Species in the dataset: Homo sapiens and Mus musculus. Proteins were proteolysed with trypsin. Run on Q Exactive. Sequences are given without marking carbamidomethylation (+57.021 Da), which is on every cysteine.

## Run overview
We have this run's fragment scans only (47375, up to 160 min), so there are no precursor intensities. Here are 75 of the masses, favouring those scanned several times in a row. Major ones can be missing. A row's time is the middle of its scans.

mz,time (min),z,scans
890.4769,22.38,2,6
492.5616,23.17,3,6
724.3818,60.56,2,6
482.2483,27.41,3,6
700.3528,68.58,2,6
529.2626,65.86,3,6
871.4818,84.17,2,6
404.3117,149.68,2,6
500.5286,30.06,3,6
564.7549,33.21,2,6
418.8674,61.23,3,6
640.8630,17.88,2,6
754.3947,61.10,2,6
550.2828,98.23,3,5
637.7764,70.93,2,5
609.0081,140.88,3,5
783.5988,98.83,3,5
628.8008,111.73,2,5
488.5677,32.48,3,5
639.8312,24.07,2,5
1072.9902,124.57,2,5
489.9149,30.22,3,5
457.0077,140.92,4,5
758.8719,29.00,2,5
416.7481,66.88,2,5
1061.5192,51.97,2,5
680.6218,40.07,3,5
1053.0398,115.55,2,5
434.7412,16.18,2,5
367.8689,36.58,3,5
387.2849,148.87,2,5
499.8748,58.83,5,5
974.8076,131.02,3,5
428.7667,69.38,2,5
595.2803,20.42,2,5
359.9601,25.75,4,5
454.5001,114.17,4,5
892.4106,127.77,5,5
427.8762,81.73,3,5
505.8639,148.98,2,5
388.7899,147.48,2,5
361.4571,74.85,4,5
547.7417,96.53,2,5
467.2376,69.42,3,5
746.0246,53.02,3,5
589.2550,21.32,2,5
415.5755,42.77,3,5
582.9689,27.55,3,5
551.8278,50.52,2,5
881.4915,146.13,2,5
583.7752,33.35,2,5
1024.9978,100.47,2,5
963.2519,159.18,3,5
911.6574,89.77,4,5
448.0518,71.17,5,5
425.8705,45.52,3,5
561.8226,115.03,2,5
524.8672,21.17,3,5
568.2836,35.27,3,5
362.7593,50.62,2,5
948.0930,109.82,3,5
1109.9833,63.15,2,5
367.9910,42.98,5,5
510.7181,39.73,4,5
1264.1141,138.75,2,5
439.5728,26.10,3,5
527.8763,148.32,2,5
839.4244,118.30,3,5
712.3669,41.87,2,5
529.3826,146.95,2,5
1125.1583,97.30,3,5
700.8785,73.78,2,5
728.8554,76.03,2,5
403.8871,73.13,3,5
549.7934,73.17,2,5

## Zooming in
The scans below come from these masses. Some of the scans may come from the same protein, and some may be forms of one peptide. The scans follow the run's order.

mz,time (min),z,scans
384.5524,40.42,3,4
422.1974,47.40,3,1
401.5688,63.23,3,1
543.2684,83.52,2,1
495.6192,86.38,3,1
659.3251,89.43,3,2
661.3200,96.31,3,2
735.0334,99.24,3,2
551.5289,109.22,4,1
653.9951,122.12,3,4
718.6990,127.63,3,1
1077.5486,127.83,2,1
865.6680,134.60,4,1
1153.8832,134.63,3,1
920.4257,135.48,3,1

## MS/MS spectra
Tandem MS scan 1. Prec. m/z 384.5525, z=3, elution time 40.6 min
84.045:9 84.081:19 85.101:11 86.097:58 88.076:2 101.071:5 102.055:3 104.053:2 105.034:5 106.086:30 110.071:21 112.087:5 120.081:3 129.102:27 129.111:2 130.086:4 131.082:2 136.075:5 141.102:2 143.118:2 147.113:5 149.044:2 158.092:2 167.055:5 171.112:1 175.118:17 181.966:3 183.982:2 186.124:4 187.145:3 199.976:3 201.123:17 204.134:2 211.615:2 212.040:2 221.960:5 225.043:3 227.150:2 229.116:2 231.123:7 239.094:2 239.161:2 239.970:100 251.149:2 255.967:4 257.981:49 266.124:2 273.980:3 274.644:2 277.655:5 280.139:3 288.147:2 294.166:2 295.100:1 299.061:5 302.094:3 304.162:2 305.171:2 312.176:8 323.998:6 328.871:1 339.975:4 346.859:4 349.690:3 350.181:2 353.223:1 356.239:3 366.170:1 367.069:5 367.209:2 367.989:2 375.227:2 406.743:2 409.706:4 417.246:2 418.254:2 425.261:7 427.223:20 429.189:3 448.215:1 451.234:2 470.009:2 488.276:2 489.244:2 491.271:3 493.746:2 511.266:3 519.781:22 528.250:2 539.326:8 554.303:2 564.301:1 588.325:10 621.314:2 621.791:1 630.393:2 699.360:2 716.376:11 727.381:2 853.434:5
Identified fragments:
175.118	y1 +R
312.176	y2 +H
425.261	y3 +L
588.325	y4 +Y
716.376	y5 +Q
853.434	y6 +H
427.223	y6++
491.271	y7++ +K
519.781	y8++ +G
346.859	y8+++
171.112	b2 +LG
727.381	b6
158.092	y1-NH3
294.166	y2-H2O
699.360	y5-NH3
350.181	y5-NH3++
511.266	y8-NH3++
141.102	b3-H2O++
418.254	b4-H2O
143.118	a2
429.189	int. HQY
84.045	Q-NH3 immonium
84.081	K-NH3 immonium
86.097	L/I immonium
101.071	Q immonium
110.071	H immonium
112.087	R-NH3 immonium
136.075	Y immonium
Putative peptide: LGKHQYLHR (prob. 0.99)

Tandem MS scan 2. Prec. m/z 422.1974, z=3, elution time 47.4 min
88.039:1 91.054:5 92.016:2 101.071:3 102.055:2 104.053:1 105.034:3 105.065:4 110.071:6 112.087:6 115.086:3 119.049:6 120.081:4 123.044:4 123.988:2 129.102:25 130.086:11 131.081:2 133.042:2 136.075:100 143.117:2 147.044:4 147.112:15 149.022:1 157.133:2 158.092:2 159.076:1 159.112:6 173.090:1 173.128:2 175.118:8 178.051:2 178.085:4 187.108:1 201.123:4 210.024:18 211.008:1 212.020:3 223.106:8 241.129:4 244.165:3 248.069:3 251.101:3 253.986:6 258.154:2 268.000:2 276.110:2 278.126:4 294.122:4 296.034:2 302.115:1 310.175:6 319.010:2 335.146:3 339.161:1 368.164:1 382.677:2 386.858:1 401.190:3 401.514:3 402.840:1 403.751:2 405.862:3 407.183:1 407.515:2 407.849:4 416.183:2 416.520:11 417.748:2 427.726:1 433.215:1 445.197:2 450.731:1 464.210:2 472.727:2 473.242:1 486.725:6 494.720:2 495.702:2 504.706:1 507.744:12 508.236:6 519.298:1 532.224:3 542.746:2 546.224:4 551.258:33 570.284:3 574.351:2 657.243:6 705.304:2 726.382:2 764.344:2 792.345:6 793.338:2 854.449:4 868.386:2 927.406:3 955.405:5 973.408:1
Identified fragments:
147.112	y1 +K
310.175	y2 +Y
473.242	y3 +Y
445.197	b4
705.304	b6 +M[Oxidation]I
792.345	b7 +S
955.405	b8 +Y
129.102	y1-H2O
130.086	y1-NH3
764.344	a7
927.406	a8
416.520	precursor-NH3+++
88.039	D immonium
104.053	M immonium
136.075	Y immonium
Putative peptide: TLDDM[Oxidation]ISYYK (prob. 0.95)

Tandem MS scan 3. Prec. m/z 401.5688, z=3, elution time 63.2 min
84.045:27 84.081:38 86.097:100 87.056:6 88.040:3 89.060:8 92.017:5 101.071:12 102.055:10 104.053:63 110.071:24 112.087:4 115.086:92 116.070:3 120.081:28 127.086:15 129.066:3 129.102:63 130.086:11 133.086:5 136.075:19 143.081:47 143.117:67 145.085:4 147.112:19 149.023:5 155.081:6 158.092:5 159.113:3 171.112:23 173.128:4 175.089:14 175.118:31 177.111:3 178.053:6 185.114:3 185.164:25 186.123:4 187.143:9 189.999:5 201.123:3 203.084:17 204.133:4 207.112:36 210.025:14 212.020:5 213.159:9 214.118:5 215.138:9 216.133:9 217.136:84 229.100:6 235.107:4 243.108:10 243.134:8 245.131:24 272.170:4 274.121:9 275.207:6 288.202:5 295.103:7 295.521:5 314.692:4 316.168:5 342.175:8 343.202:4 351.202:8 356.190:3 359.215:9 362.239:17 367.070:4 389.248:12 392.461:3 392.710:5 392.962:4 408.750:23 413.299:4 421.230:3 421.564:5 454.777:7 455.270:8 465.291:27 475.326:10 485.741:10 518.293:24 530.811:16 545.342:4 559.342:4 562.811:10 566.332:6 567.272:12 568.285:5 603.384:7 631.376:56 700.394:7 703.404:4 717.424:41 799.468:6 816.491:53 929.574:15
Identified fragments:
147.112	y1 +K
275.207	y2 +K
362.239	y3 +S
475.326	y4 +L
603.384	y5 +Q
717.424	y6 +N
359.215	y6++
816.491	y7 +V
408.750	y7++
929.574	y8 +I
465.291	y8++
530.811	y9++ +M
566.332	y10++ +A
143.081	b2 +AA
274.121	b3 +M
129.102	y1-H2O
130.086	y1-NH3
700.394	y6-NH3
799.468	y7-NH3
115.086	a2
316.168	int. AMI
342.175	int. VNQ
356.190	int. NQL
84.045	Q-NH3 immonium
84.081	K-NH3 immonium
86.097	L/I immonium
87.056	N immonium
101.071	Q immonium
104.053	M immonium
Putative peptide: AAMIVNQLSKK (prob. 0.99)

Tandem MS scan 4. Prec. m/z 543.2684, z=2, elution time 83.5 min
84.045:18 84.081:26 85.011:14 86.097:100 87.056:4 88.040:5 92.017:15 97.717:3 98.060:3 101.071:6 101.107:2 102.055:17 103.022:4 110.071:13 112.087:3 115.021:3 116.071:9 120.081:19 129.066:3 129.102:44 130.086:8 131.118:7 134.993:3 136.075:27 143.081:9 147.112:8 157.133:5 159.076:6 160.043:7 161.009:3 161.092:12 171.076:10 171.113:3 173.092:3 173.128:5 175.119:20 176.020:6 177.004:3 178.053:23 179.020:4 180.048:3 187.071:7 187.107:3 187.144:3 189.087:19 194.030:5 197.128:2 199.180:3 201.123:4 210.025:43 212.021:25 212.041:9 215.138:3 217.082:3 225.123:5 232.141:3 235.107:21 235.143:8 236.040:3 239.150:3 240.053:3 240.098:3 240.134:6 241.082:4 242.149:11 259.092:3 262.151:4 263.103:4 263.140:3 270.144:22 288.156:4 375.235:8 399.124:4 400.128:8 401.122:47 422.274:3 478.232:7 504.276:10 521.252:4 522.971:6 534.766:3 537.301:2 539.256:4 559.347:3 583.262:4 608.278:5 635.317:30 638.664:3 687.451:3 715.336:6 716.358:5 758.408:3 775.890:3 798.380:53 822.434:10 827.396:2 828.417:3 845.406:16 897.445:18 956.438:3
Identified fragments:
175.119	y1 +R
262.151	y2 +S
375.235	y3 +L
504.276	y4 +E
635.317	y5 +M
798.380	y6 +Y
897.445	y7 +V
189.087	b2 +ST
288.156	b3 +V
171.076	b2-H2O
270.144	b3-H2O
161.092	a2
84.045	E-H2O immonium
86.097	L/I immonium
102.055	E immonium
112.087	R-NH3 immonium
136.075	Y immonium
Putative peptide: STVYMELSR (prob. 0.99)

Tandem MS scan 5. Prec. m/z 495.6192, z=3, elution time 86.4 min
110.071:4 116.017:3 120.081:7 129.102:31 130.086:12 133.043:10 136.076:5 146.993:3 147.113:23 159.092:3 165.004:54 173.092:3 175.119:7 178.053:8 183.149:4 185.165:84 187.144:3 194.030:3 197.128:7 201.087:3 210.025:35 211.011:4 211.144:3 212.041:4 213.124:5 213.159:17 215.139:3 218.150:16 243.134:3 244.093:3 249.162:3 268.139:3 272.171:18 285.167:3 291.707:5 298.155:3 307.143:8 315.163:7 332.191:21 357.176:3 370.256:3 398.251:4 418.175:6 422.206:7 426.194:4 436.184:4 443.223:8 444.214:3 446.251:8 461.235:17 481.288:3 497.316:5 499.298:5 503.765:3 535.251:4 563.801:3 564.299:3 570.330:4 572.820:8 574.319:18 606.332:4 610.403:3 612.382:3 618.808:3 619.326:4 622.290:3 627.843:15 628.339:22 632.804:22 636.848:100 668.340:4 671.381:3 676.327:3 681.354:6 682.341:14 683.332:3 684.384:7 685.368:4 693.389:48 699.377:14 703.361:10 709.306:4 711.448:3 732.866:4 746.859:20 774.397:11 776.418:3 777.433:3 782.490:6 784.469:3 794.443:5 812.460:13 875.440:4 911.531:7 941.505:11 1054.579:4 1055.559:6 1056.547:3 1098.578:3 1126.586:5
Identified fragments:
147.113	y1 +K
218.150	y2 +A
332.191	y3 +N
461.235	y4 +E
574.319	y5 +I
703.361	y6 +E
774.397	y7 +A
875.440	y8 +T
572.820	y10++ +RL
636.848	y11++ +Q
693.389	y12++ +I
213.159	b2 +VI
497.316	b4 +QR
249.162	b4++
610.403	b5 +L
711.448	b6 +T
782.490	b7 +A
911.531	b8 +E
129.102	y1-H2O
130.086	y1-NH3
315.163	y3-NH3
443.223	y4-H2O
627.843	y11-H2O++
628.339	y11-NH3++
684.384	y12-H2O++
185.165	a2
173.092	int. TA
187.144	int. LT-CO
197.128	int. LT-H2O
201.087	int. AE
215.139	int. LT
243.134	int. EI
244.093	int. EN
285.167	int. QR
357.176	int. IEN
398.251	int. IQR
499.298	int. QRLT
Putative peptide: VIQRLTAEIENAK (prob. 0.99)

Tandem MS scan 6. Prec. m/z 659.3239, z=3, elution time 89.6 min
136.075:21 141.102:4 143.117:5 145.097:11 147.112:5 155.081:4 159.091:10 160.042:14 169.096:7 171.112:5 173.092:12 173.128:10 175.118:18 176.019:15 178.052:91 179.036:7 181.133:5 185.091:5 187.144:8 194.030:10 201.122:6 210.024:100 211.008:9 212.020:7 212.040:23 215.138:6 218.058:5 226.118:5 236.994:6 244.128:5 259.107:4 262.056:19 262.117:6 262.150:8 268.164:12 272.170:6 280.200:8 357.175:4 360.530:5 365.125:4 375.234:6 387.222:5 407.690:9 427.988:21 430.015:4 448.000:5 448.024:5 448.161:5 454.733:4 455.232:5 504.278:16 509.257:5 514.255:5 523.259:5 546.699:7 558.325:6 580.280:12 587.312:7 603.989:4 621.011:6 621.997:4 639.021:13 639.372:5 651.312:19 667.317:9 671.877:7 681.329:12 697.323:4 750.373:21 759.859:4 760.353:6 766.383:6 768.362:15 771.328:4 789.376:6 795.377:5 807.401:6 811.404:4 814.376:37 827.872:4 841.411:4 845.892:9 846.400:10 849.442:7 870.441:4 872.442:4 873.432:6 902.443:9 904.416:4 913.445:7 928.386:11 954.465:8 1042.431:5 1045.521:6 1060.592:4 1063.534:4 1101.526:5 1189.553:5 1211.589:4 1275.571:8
Relative to scan 4, the neutral mass is about 890.43 Da heavier. Recurring here: that scan's y1, y2, y3 and y4.
Identified fragments:
175.118	y1 +R
262.150	y2 +S
375.234	y3 +L
504.278	y4 +E
651.312	y5 +M[Oxidation]
814.376	y6 +Y
407.690	y6++
913.445	y7 +V
1101.526	y9 +ST
759.859	y13++
795.377	y14++ +A
845.892	y15++ +T
902.443	y16++ +L
173.092	b2 +AT
387.222	b4 +LT
1063.534	b11
244.128	y4-NH3++
587.312	y5-CH4SO
750.373	y6-CH4SO
849.442	y7-CH4SO
1211.589	y11-CH4SO
870.441	y16-CH4SO++
155.081	b2-H2O
268.164	b3-H2O
1045.521	b11-H2O
523.259	b11-H2O++
145.097	a2
136.075	Y immonium
846.400	y15++ 13C
Putative peptide: ATLTADKSSSTVYM[Oxidation]ELSR (prob. 0.99)

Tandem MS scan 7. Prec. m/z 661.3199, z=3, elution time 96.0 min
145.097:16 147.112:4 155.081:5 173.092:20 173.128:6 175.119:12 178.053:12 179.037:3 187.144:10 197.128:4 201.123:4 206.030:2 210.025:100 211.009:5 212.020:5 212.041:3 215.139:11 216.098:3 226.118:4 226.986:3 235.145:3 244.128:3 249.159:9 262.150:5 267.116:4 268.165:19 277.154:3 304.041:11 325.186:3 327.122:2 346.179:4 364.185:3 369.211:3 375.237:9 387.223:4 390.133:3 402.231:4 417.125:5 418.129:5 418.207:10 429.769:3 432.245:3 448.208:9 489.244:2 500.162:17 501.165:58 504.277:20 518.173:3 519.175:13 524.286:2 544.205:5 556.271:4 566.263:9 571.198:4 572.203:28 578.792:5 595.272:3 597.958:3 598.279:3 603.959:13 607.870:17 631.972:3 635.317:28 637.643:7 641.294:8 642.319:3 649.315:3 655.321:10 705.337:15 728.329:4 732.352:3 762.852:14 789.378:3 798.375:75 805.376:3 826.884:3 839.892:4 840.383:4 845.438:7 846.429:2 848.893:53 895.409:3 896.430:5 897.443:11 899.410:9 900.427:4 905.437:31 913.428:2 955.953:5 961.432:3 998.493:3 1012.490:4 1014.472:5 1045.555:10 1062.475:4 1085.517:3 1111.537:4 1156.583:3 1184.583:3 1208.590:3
Compared with scan 6, the neutral mass is about 5.99 Da heavier. Shared peaks include that scan's b2, b4, y1, y2, y3 and y4. Moved by the same mass, divided by the ion's charge: that scan's y13++ to 762.852, y15++ to 848.893, y16++ to 905.437.
Identified fragments:
175.119	y1 +R
262.150	y2 +S
375.237	y3 +L
504.277	y4 +E
635.317	y5 +M
798.375	y6 +Y
998.493	y8 +TV
762.852	y13++
848.893	y15++ +TA
566.263	y15+++
905.437	y16++ +L
603.959	y16+++
955.953	y17++ +T
637.643	y17+++
173.092	b2 +AT
387.223	b4 +LT
595.272	b6 +AD[Cation:Na]
1085.517	b11
1184.583	b12 +V
244.128	y4-NH3++
839.892	y15-H2O++
840.383	y15-NH3++
896.430	y16-H2O++
155.081	b2-H2O
268.165	b3-H2O
369.211	b4-H2O
895.409	b17-H2O++
145.097	a2
1156.583	a12
655.321	precursor-H2O+++
346.179	int. TVY-H2O
364.185	int. TVY
Putative peptide: ATLTADKSSSTVYMELSR plus a sodium ion in place of a proton (+21.982 Da), site not determined (prob. 0.90)

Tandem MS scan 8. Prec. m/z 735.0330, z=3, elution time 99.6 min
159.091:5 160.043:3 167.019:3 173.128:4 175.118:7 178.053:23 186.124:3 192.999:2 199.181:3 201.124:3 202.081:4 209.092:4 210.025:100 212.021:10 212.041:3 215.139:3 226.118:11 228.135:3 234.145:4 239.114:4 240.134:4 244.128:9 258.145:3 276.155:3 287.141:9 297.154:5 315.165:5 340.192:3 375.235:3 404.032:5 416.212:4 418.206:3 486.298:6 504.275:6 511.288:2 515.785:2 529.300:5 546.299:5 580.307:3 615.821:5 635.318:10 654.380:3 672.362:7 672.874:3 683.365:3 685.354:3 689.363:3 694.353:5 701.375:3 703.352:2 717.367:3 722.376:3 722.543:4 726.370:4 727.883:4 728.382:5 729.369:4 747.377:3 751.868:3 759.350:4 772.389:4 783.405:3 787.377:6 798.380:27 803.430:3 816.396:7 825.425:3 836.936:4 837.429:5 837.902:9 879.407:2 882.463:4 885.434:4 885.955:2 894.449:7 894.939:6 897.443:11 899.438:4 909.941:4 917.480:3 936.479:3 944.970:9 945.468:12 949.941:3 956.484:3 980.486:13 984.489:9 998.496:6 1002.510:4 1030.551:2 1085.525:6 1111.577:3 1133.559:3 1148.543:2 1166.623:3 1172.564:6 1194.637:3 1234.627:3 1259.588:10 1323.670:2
Compared with scan 4, the neutral mass is about 1117.55 Da heavier. The peaks in common include that scan's y1, y3, y4, y5, y6 and y7.
Identified fragments:
175.118	y1 +R
375.235	y3 +LS
504.275	y4 +E
635.318	y5 +M
798.380	y6 +Y
897.443	y7 +V
998.496	y8 +T
1085.525	y9 +S
1172.564	y10 +S
1259.588	y11 +S
694.353	y12++ +K
751.868	y13++ +D
787.377	y14++ +A
837.902	y15++ +T
894.449	y16++ +L
944.970	y17++ +T
980.486	y18++ +A
244.128	b2 +DK
315.165	b3 +A
416.212	b4 +T
529.300	b5 +L
701.375	b7 +TA
816.396	b8 +D
703.352	b14++
885.434	y16-H2O++
226.118	b2-H2O
297.154	b3-H2O
511.288	b5-H2O
683.365	b7-H2O
729.369	precursor-NH3+++
945.468	y17++ 13C
Putative peptide: DKATLTADKSSSTVYMELSR (prob. 0.99)

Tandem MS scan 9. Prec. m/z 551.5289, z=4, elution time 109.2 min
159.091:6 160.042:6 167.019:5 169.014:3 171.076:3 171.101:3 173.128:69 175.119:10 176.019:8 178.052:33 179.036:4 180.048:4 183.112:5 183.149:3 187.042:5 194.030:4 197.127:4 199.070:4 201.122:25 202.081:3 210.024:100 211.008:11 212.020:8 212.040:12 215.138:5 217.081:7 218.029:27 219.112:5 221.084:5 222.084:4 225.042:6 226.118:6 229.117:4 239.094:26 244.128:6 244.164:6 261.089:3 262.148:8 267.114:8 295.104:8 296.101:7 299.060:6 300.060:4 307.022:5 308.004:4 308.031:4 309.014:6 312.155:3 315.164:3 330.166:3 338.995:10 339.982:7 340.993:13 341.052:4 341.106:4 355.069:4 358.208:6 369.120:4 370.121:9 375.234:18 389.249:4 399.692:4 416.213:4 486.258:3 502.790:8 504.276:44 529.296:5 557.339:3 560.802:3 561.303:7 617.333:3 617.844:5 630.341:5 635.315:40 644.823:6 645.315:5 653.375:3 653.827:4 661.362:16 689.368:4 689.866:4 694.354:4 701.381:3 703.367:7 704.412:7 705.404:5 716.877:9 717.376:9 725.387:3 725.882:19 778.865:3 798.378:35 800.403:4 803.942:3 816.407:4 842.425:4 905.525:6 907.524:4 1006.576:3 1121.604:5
The same neutral mass as scan 8, at another charge, but 10 min later. The peaks in common include scan 8's b7, b8, b14++, y1, y3, y4, y5 and y6.
Identified fragments:
175.119	y1 +R
262.148	y2 +S
375.234	y3 +L
504.276	y4 +E
635.315	y5 +M
798.378	y6 +Y
399.692	y6++
244.128	b2 +DK
315.164	b3 +A
416.213	b4 +T
529.296	b5 +L
630.341	b6 +T
701.381	b7 +A
816.407	b8 +D
653.827	b13++
703.367	b14++ +V
358.208	y3-NH3
778.865	y14-NH3++
226.118	b2-H2O
644.823	b13-H2O++
645.315	b13-NH3++
312.155	int. ELS-H2O
330.166	int. ELS
Putative peptide: DKATLTADKSSSTVYMELSR (prob. 0.99)

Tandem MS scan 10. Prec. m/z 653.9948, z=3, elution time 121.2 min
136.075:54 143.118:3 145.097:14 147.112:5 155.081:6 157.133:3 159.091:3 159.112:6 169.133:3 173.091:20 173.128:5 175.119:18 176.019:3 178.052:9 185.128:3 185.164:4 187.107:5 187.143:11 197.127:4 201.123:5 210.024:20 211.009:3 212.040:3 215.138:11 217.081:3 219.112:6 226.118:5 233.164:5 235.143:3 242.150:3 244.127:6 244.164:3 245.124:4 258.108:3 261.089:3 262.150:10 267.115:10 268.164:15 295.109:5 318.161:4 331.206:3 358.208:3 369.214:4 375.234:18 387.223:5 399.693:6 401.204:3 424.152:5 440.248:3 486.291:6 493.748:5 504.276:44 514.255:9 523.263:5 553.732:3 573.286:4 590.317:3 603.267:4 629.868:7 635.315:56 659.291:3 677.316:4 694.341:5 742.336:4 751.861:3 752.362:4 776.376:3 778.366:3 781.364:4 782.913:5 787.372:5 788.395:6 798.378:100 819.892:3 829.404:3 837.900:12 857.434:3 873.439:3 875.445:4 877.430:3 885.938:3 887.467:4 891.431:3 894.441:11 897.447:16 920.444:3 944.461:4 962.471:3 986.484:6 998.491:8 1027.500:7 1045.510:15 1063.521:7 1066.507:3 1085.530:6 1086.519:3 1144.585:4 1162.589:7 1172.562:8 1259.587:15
Against scan 6, this peptide measures about 15.99 Da lighter. The peaks in common include scan 6's b2, b4, b11, y1, y2, y3 and y4. Shifted by that mass, divided by the ion's charge: that scan's y5 to 635.315, y6 to 798.378, y6++ to 399.693, y7 to 897.447, y9 to 1085.530.
Identified fragments:
175.119	y1 +R
262.150	y2 +S
375.234	y3 +L
504.276	y4 +E
635.315	y5 +M
318.161	y5++
798.378	y6 +Y
399.693	y6++
897.447	y7 +V
998.491	y8 +T
1085.530	y9 +S
1172.562	y10 +S
1259.587	y11 +S
694.341	y12++ +K
751.861	y13++ +D
787.372	y14++ +A
837.900	y15++ +T
894.441	y16++ +L
173.091	b2 +AT
387.223	b4 +LT
573.286	b6 +AD
875.445	b9 +KSS
962.471	b10 +S
1063.521	b11 +T
1162.589	b12 +V
245.124	y2-NH3
358.208	y3-NH3
244.127	y4-NH3++
778.366	y14-H2O++
155.081	b2-H2O
268.164	b3-H2O
369.214	b4-H2O
440.248	b5-H2O
857.434	b9-H2O
944.461	b10-H2O
1045.510	b11-H2O
523.263	b11-H2O++
1144.585	b12-H2O
145.097	a2
173.128	int. TV-CO
187.143	int. TL-CO
197.127	int. TL-H2O
201.123	int. TV
215.138	int. TL
261.089	int. ME
267.115	int. YM-CO
295.109	int. YM
401.204	int. LTAD
424.152	int. YME
136.075	Y immonium
752.362	y13++ 13C
Putative peptide: ATLTADKSSSTVYMELSR (prob. 0.99)

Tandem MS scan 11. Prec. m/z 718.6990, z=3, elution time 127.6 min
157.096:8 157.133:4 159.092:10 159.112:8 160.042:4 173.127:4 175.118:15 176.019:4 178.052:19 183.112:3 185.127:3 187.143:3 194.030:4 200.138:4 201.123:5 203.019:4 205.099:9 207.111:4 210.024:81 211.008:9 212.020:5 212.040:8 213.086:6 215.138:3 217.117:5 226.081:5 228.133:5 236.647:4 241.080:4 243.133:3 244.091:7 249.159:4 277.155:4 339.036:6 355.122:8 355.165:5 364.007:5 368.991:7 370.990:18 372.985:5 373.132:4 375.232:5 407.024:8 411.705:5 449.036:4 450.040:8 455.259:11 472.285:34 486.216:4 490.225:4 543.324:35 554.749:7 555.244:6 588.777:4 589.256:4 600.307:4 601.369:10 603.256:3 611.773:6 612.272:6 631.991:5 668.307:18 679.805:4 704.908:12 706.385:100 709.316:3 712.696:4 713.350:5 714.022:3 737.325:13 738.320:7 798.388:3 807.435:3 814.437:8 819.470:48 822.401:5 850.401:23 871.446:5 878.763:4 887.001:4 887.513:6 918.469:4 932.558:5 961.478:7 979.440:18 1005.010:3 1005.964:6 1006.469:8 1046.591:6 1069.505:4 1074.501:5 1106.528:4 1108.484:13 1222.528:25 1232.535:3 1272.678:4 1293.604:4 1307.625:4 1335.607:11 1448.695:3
Identified fragments:
175.118	y1 +R
375.232	y3 +SL
472.285	y4 +P
236.647	y4++
543.324	y5 +A
706.385	y6 +Y
819.470	y7 +L
932.558	y8 +L
1046.591	y9 +N
737.325	b6
850.401	b7 +L
979.440	b8 +E
490.225	b8++
1108.484	b9 +E
554.749	b9++
1222.528	b10 +N
611.773	b10++
1335.607	b11 +L
668.307	b11++
1448.695	b12 +L
455.259	y4-NH3
228.133	y4-NH3++
603.256	b10-NH3++
822.401	a7
1307.625	a11
712.696	precursor-H2O+++
173.127	int. SL-CO
183.112	int. SL-H2O
201.123	int. SL
215.138	int. LE-CO
226.081	int. EN-H2O
243.133	int. LE
244.091	int. EN
249.159	int. YL-CO
277.155	int. YL
355.122	int. EEN-H2O
373.132	int. EEN
486.216	int. LEEN
612.272	b10++ 13C
Putative peptide: SSRENYLEENLLYAPSLR (prob. 0.99)

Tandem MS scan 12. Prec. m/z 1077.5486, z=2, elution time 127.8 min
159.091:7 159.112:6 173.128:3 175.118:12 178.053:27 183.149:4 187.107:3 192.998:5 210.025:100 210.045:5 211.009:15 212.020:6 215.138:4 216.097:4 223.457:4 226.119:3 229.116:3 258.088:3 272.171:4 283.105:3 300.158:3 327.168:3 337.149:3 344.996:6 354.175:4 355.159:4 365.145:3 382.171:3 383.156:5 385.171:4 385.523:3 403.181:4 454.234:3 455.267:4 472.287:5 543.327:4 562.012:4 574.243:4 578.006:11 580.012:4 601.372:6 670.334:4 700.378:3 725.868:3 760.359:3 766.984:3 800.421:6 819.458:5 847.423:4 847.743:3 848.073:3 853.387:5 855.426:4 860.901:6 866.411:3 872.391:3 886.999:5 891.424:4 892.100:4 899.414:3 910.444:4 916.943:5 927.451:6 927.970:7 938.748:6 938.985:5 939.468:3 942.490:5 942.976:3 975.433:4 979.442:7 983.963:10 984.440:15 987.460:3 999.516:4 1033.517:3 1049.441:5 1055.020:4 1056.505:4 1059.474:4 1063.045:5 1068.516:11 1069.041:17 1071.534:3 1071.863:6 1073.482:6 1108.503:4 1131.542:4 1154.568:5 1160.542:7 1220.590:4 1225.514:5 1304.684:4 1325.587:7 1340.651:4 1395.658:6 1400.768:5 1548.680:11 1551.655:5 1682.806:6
Same neutral mass as scan 11, at another charge and at about the same time. Shared peaks include scan 11's b8, b9, y1, y4, y5 and y7.
Identified fragments:
175.118	y1 +R
472.287	y4 +PSL
543.327	y5 +A
819.458	y7 +LY
1304.684	y11
979.442	b8
1108.503	b9 +E
1682.806	b14
455.267	y4-NH3
1400.768	y12-NH3
700.378	y12-H2O++
1069.041	precursor-NH3++
Putative peptide: SSRENYLEENLLYAPSLR (prob. 0.90)

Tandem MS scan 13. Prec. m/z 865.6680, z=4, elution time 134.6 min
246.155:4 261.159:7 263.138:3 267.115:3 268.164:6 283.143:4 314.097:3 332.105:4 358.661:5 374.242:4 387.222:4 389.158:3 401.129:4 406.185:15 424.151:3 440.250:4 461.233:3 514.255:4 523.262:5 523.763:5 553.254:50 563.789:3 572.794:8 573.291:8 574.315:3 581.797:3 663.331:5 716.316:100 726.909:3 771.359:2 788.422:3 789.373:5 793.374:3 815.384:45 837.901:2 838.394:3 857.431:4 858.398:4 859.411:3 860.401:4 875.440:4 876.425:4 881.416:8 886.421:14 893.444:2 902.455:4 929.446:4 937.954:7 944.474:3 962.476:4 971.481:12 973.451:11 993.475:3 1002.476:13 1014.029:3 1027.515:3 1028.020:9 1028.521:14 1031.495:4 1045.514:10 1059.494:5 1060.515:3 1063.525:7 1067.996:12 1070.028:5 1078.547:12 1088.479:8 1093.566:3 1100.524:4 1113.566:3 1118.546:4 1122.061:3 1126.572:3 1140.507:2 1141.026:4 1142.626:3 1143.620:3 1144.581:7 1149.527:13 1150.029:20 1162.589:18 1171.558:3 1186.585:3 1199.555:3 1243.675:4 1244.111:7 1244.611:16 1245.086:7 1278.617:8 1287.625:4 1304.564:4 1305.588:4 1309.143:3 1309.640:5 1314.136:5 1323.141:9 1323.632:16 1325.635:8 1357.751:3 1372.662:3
Relative to scan 10, this peptide measures about 1499.68 Da heavier. The peaks in common include that scan's b4, b6, b9, b10, b11 and b12. Moved by the same mass, divided by the ion's charge: that scan's y5++ to 1067.996 (y18++ here), y6++ to 1149.527 (y19++ here).
Identified fragments:
246.155	y2 +AR
406.185	y3 +C
553.254	y4 +F
716.316	y5 +Y
358.661	y5++
815.384	y6 +V
886.421	y7 +A
973.451	y8 +S
1088.479	y9 +D
1304.564	y11 +SE
837.901	y14++ +RLT
881.416	y15++ +S
937.954	y16++ +L
1002.476	y17++ +E
1067.996	y18++ +M
1149.527	y19++ +Y
387.222	b4
573.291	b6 +AD
788.422	b8 +KS
875.440	b9 +S
962.476	b10 +S
1063.525	b11 +T
1162.589	b12 +V
581.797	b12++
663.331	b13++ +Y
793.374	b15++ +ME
971.481	b18++ +LSR
1028.020	b19++ +L
1078.547	b20++ +T
1122.061	b21++ +S
1186.585	b22++ +E
1244.111	b23++ +D
1287.625	b24++ +S
1323.141	b25++ +A
1372.662	b26++ +V
389.158	y3-NH3
929.446	y16-NH3++
993.475	y17-H2O++
1059.494	y18-NH3++
1140.507	y19-H2O++
1141.026	y19-NH3++
268.164	b3-H2O
440.250	b5-H2O
857.431	b9-H2O
944.474	b10-H2O
1045.514	b11-H2O
523.262	b11-H2O++
1144.581	b12-H2O
572.794	b12-H2O++
1070.028	b20-NH3++
1278.617	b24-H2O++
1314.136	b25-H2O++
263.138	int. VY
314.097	int. SED-H2O
332.105	int. SED
424.151	int. YME
523.763	b11-H2O++ 13C
1028.521	b19++ 13C
1150.029	y19++ 13C
1244.611	b23++ 13C
1323.632	b25++ 13C
Putative peptide: ATLTADKSSSTVYMELSRLTSEDSAVYFCAR (prob. 0.99)

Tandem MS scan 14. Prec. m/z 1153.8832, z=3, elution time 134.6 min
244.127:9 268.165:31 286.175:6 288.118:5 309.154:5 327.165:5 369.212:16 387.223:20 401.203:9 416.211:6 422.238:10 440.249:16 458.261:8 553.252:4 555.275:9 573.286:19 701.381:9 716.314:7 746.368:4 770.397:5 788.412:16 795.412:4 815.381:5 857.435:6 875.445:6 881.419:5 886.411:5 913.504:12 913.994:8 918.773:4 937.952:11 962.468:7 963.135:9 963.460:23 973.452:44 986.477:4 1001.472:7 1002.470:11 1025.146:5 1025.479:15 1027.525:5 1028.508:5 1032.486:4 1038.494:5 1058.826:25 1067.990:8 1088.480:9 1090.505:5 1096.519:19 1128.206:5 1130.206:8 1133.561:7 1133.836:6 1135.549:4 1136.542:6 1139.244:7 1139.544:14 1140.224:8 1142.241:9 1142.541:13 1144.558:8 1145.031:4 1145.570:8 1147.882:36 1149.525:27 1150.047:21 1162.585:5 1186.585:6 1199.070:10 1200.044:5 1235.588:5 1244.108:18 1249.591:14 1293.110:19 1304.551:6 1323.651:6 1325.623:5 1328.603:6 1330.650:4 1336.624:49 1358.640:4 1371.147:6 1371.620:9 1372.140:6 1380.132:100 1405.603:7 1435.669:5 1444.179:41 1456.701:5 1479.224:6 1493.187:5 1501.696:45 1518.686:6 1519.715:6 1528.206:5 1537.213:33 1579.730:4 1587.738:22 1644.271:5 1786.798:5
The same neutral mass as scan 13, at another charge and at about the same time. The peaks in common include that scan's y8, y9, y11, y15++, y16++, y17++, y18++ and y19++.
Identified fragments:
553.252	y4
716.314	y5 +Y
815.381	y6 +V
886.411	y7 +A
973.452	y8 +S
1088.480	y9 +D
1304.551	y11 +SE
1405.603	y12 +T
1518.686	y13 +L
881.419	y15++ +SR
937.952	y16++ +L
1002.470	y17++ +E
1067.990	y18++ +M
1149.525	y19++ +Y
1199.070	y20++ +V
1249.591	y21++ +T
1293.110	y22++ +S
1336.624	y23++ +S
1380.132	y24++ +S
1444.179	y25++ +K
1501.696	y26++ +D
1537.213	y27++ +A
1587.738	y28++ +T
1058.826	y28+++
1644.271	y29++ +L
1096.519	y29+++
1130.206	y30+++ +T
286.175	b3 +ATL
387.223	b4 +T
458.261	b5 +A
573.286	b6 +D
701.381	b7 +K
788.412	b8 +S
875.445	b9 +S
962.468	b10 +S
1162.585	b12 +TV
1456.701	b14 +YM
1186.585	b22++
1244.108	b23++ +D
1371.620	y24-NH3++
1435.669	y25-NH3++
1493.187	y26-NH3++
1528.206	y27-H2O++
268.165	b3-H2O
369.212	b4-H2O
440.249	b5-H2O
555.275	b6-H2O
770.397	b8-H2O
857.435	b9-H2O
1145.570	b12-NH3
1235.588	b23-NH3++
1147.882	precursor-H2O+++
244.127	int. DK
288.118	int. TAD
401.203	int. LTAD
416.211	int. TADK
Putative peptide: ATLTADKSSSTVYMELSRLTSEDSAVYFCAR (prob. 0.99)

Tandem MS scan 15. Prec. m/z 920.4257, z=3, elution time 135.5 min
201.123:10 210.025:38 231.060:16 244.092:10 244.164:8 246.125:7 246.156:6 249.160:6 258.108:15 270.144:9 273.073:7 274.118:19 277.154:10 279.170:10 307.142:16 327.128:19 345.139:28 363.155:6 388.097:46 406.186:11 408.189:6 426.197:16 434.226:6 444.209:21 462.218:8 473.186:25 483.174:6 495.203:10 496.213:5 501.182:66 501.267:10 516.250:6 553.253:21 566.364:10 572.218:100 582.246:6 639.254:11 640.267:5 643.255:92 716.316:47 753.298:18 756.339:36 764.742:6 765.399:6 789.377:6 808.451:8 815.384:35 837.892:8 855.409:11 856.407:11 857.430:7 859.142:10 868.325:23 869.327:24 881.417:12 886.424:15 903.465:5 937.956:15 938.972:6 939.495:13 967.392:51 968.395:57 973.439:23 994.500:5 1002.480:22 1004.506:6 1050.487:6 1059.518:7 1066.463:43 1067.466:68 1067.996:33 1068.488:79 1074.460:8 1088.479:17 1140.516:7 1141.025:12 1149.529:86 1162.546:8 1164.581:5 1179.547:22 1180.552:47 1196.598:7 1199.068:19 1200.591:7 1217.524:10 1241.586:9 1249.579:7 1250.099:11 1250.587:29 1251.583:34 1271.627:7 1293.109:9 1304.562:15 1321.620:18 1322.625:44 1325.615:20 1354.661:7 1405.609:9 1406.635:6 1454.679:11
Relative to scan 14, this peptide measures about 700.37 Da lighter. Shared peaks include scan 14's y15++, y16++, y17++, y18++, y19++, y20++, y21++ and y22++. Shifted by that mass: that scan's b12 to 462.218 (b5 here).
Identified fragments:
246.156	y2 +AR
406.186	y3 +C
553.253	y4 +F
716.316	y5 +Y
815.384	y6 +V
408.189	y6++
886.424	y7 +A
973.439	y8 +S
1088.479	y9 +D
1217.524	y10 +E
1304.562	y11 +S
1405.609	y12 +T
837.892	y14++ +RL
881.417	y15++ +S
937.956	y16++ +L
1002.480	y17++ +E
1067.996	y18++ +M
1149.529	y19++ +Y
1199.068	y20++ +V
1249.579	y21++ +T
1293.109	y22++ +S
363.155	b4
462.218	b5 +V
1241.586	b11
1354.661	b12 +L
1140.516	y19-H2O++
1141.025	y19-NH3++
244.092	b3-H2O
345.139	b4-H2O
444.209	b5-H2O
1067.466	b10-H2O
434.226	a5
Putative peptide: SSSTVYMELSRLTSEDSAVYFCAR (prob. 0.99)
Apparently also in the isolation window: DAAIGTTPFSTCSVGTWFTPSAPQEK, 3+, precursor 919.44. Ions: b3 258.108, y4 501.267, y8 857.430, y9 1004.506

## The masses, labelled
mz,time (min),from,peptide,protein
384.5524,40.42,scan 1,LGKHQYLHR,DHX30
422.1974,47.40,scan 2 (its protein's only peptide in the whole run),TLDDM[Oxidation]ISYYK,CCDC174 (rests on one peptide)
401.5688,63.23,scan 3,AAMIVNQLSKK,JUP
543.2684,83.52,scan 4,STVYMELSR,IgM heavy chain variable region (K7TRR2)
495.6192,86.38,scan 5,VIQRLTAEIENAK,-
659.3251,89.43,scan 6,ATLTADKSSSTVYM[Oxidation]ELSR,IgM heavy chain variable region (K7TRR2)
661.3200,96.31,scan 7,"ATLTADKSSSTVYMELSR, carrying a sodium ion in place of a proton (+21.982 Da) at an undetermined site",IgM heavy chain variable region (K7TRR2)
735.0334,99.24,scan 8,DKATLTADKSSSTVYMELSR,IgM heavy chain variable region (K7TRR2)
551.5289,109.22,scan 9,DKATLTADKSSSTVYMELSR,IgM heavy chain variable region (K7TRR2)
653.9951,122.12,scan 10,ATLTADKSSSTVYMELSR,IgM heavy chain variable region (K7TRR2)
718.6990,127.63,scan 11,SSRENYLEENLLYAPSLR,DHX30
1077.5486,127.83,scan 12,SSRENYLEENLLYAPSLR,DHX30
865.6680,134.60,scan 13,ATLTADKSSSTVYMELSRLTSEDSAVYFCAR,IgM heavy chain variable region (K7TRR2)
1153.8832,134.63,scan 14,ATLTADKSSSTVYMELSRLTSEDSAVYFCAR,IgM heavy chain variable region (K7TRR2)
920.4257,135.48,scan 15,SSSTVYMELSRLTSEDSAVYFCAR,IgM heavy chain variable region (K7TRR2)

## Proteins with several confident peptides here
- Scans 1, 11 and 12: 2 peptides of ATP-dependent RNA helicase DHX30 (DHX30, Q7L2E3, Homo sapiens). These scans cover residues 630-638 and 956-973 of its 1194 residues.
- Scans 4, 6, 7, 8, 9, 10, 13, 14 and 15: 5 peptides of IgM heavy chain variable region (K7TRR2, Mus musculus). These scans cover residues 52-84 of its 105 residues.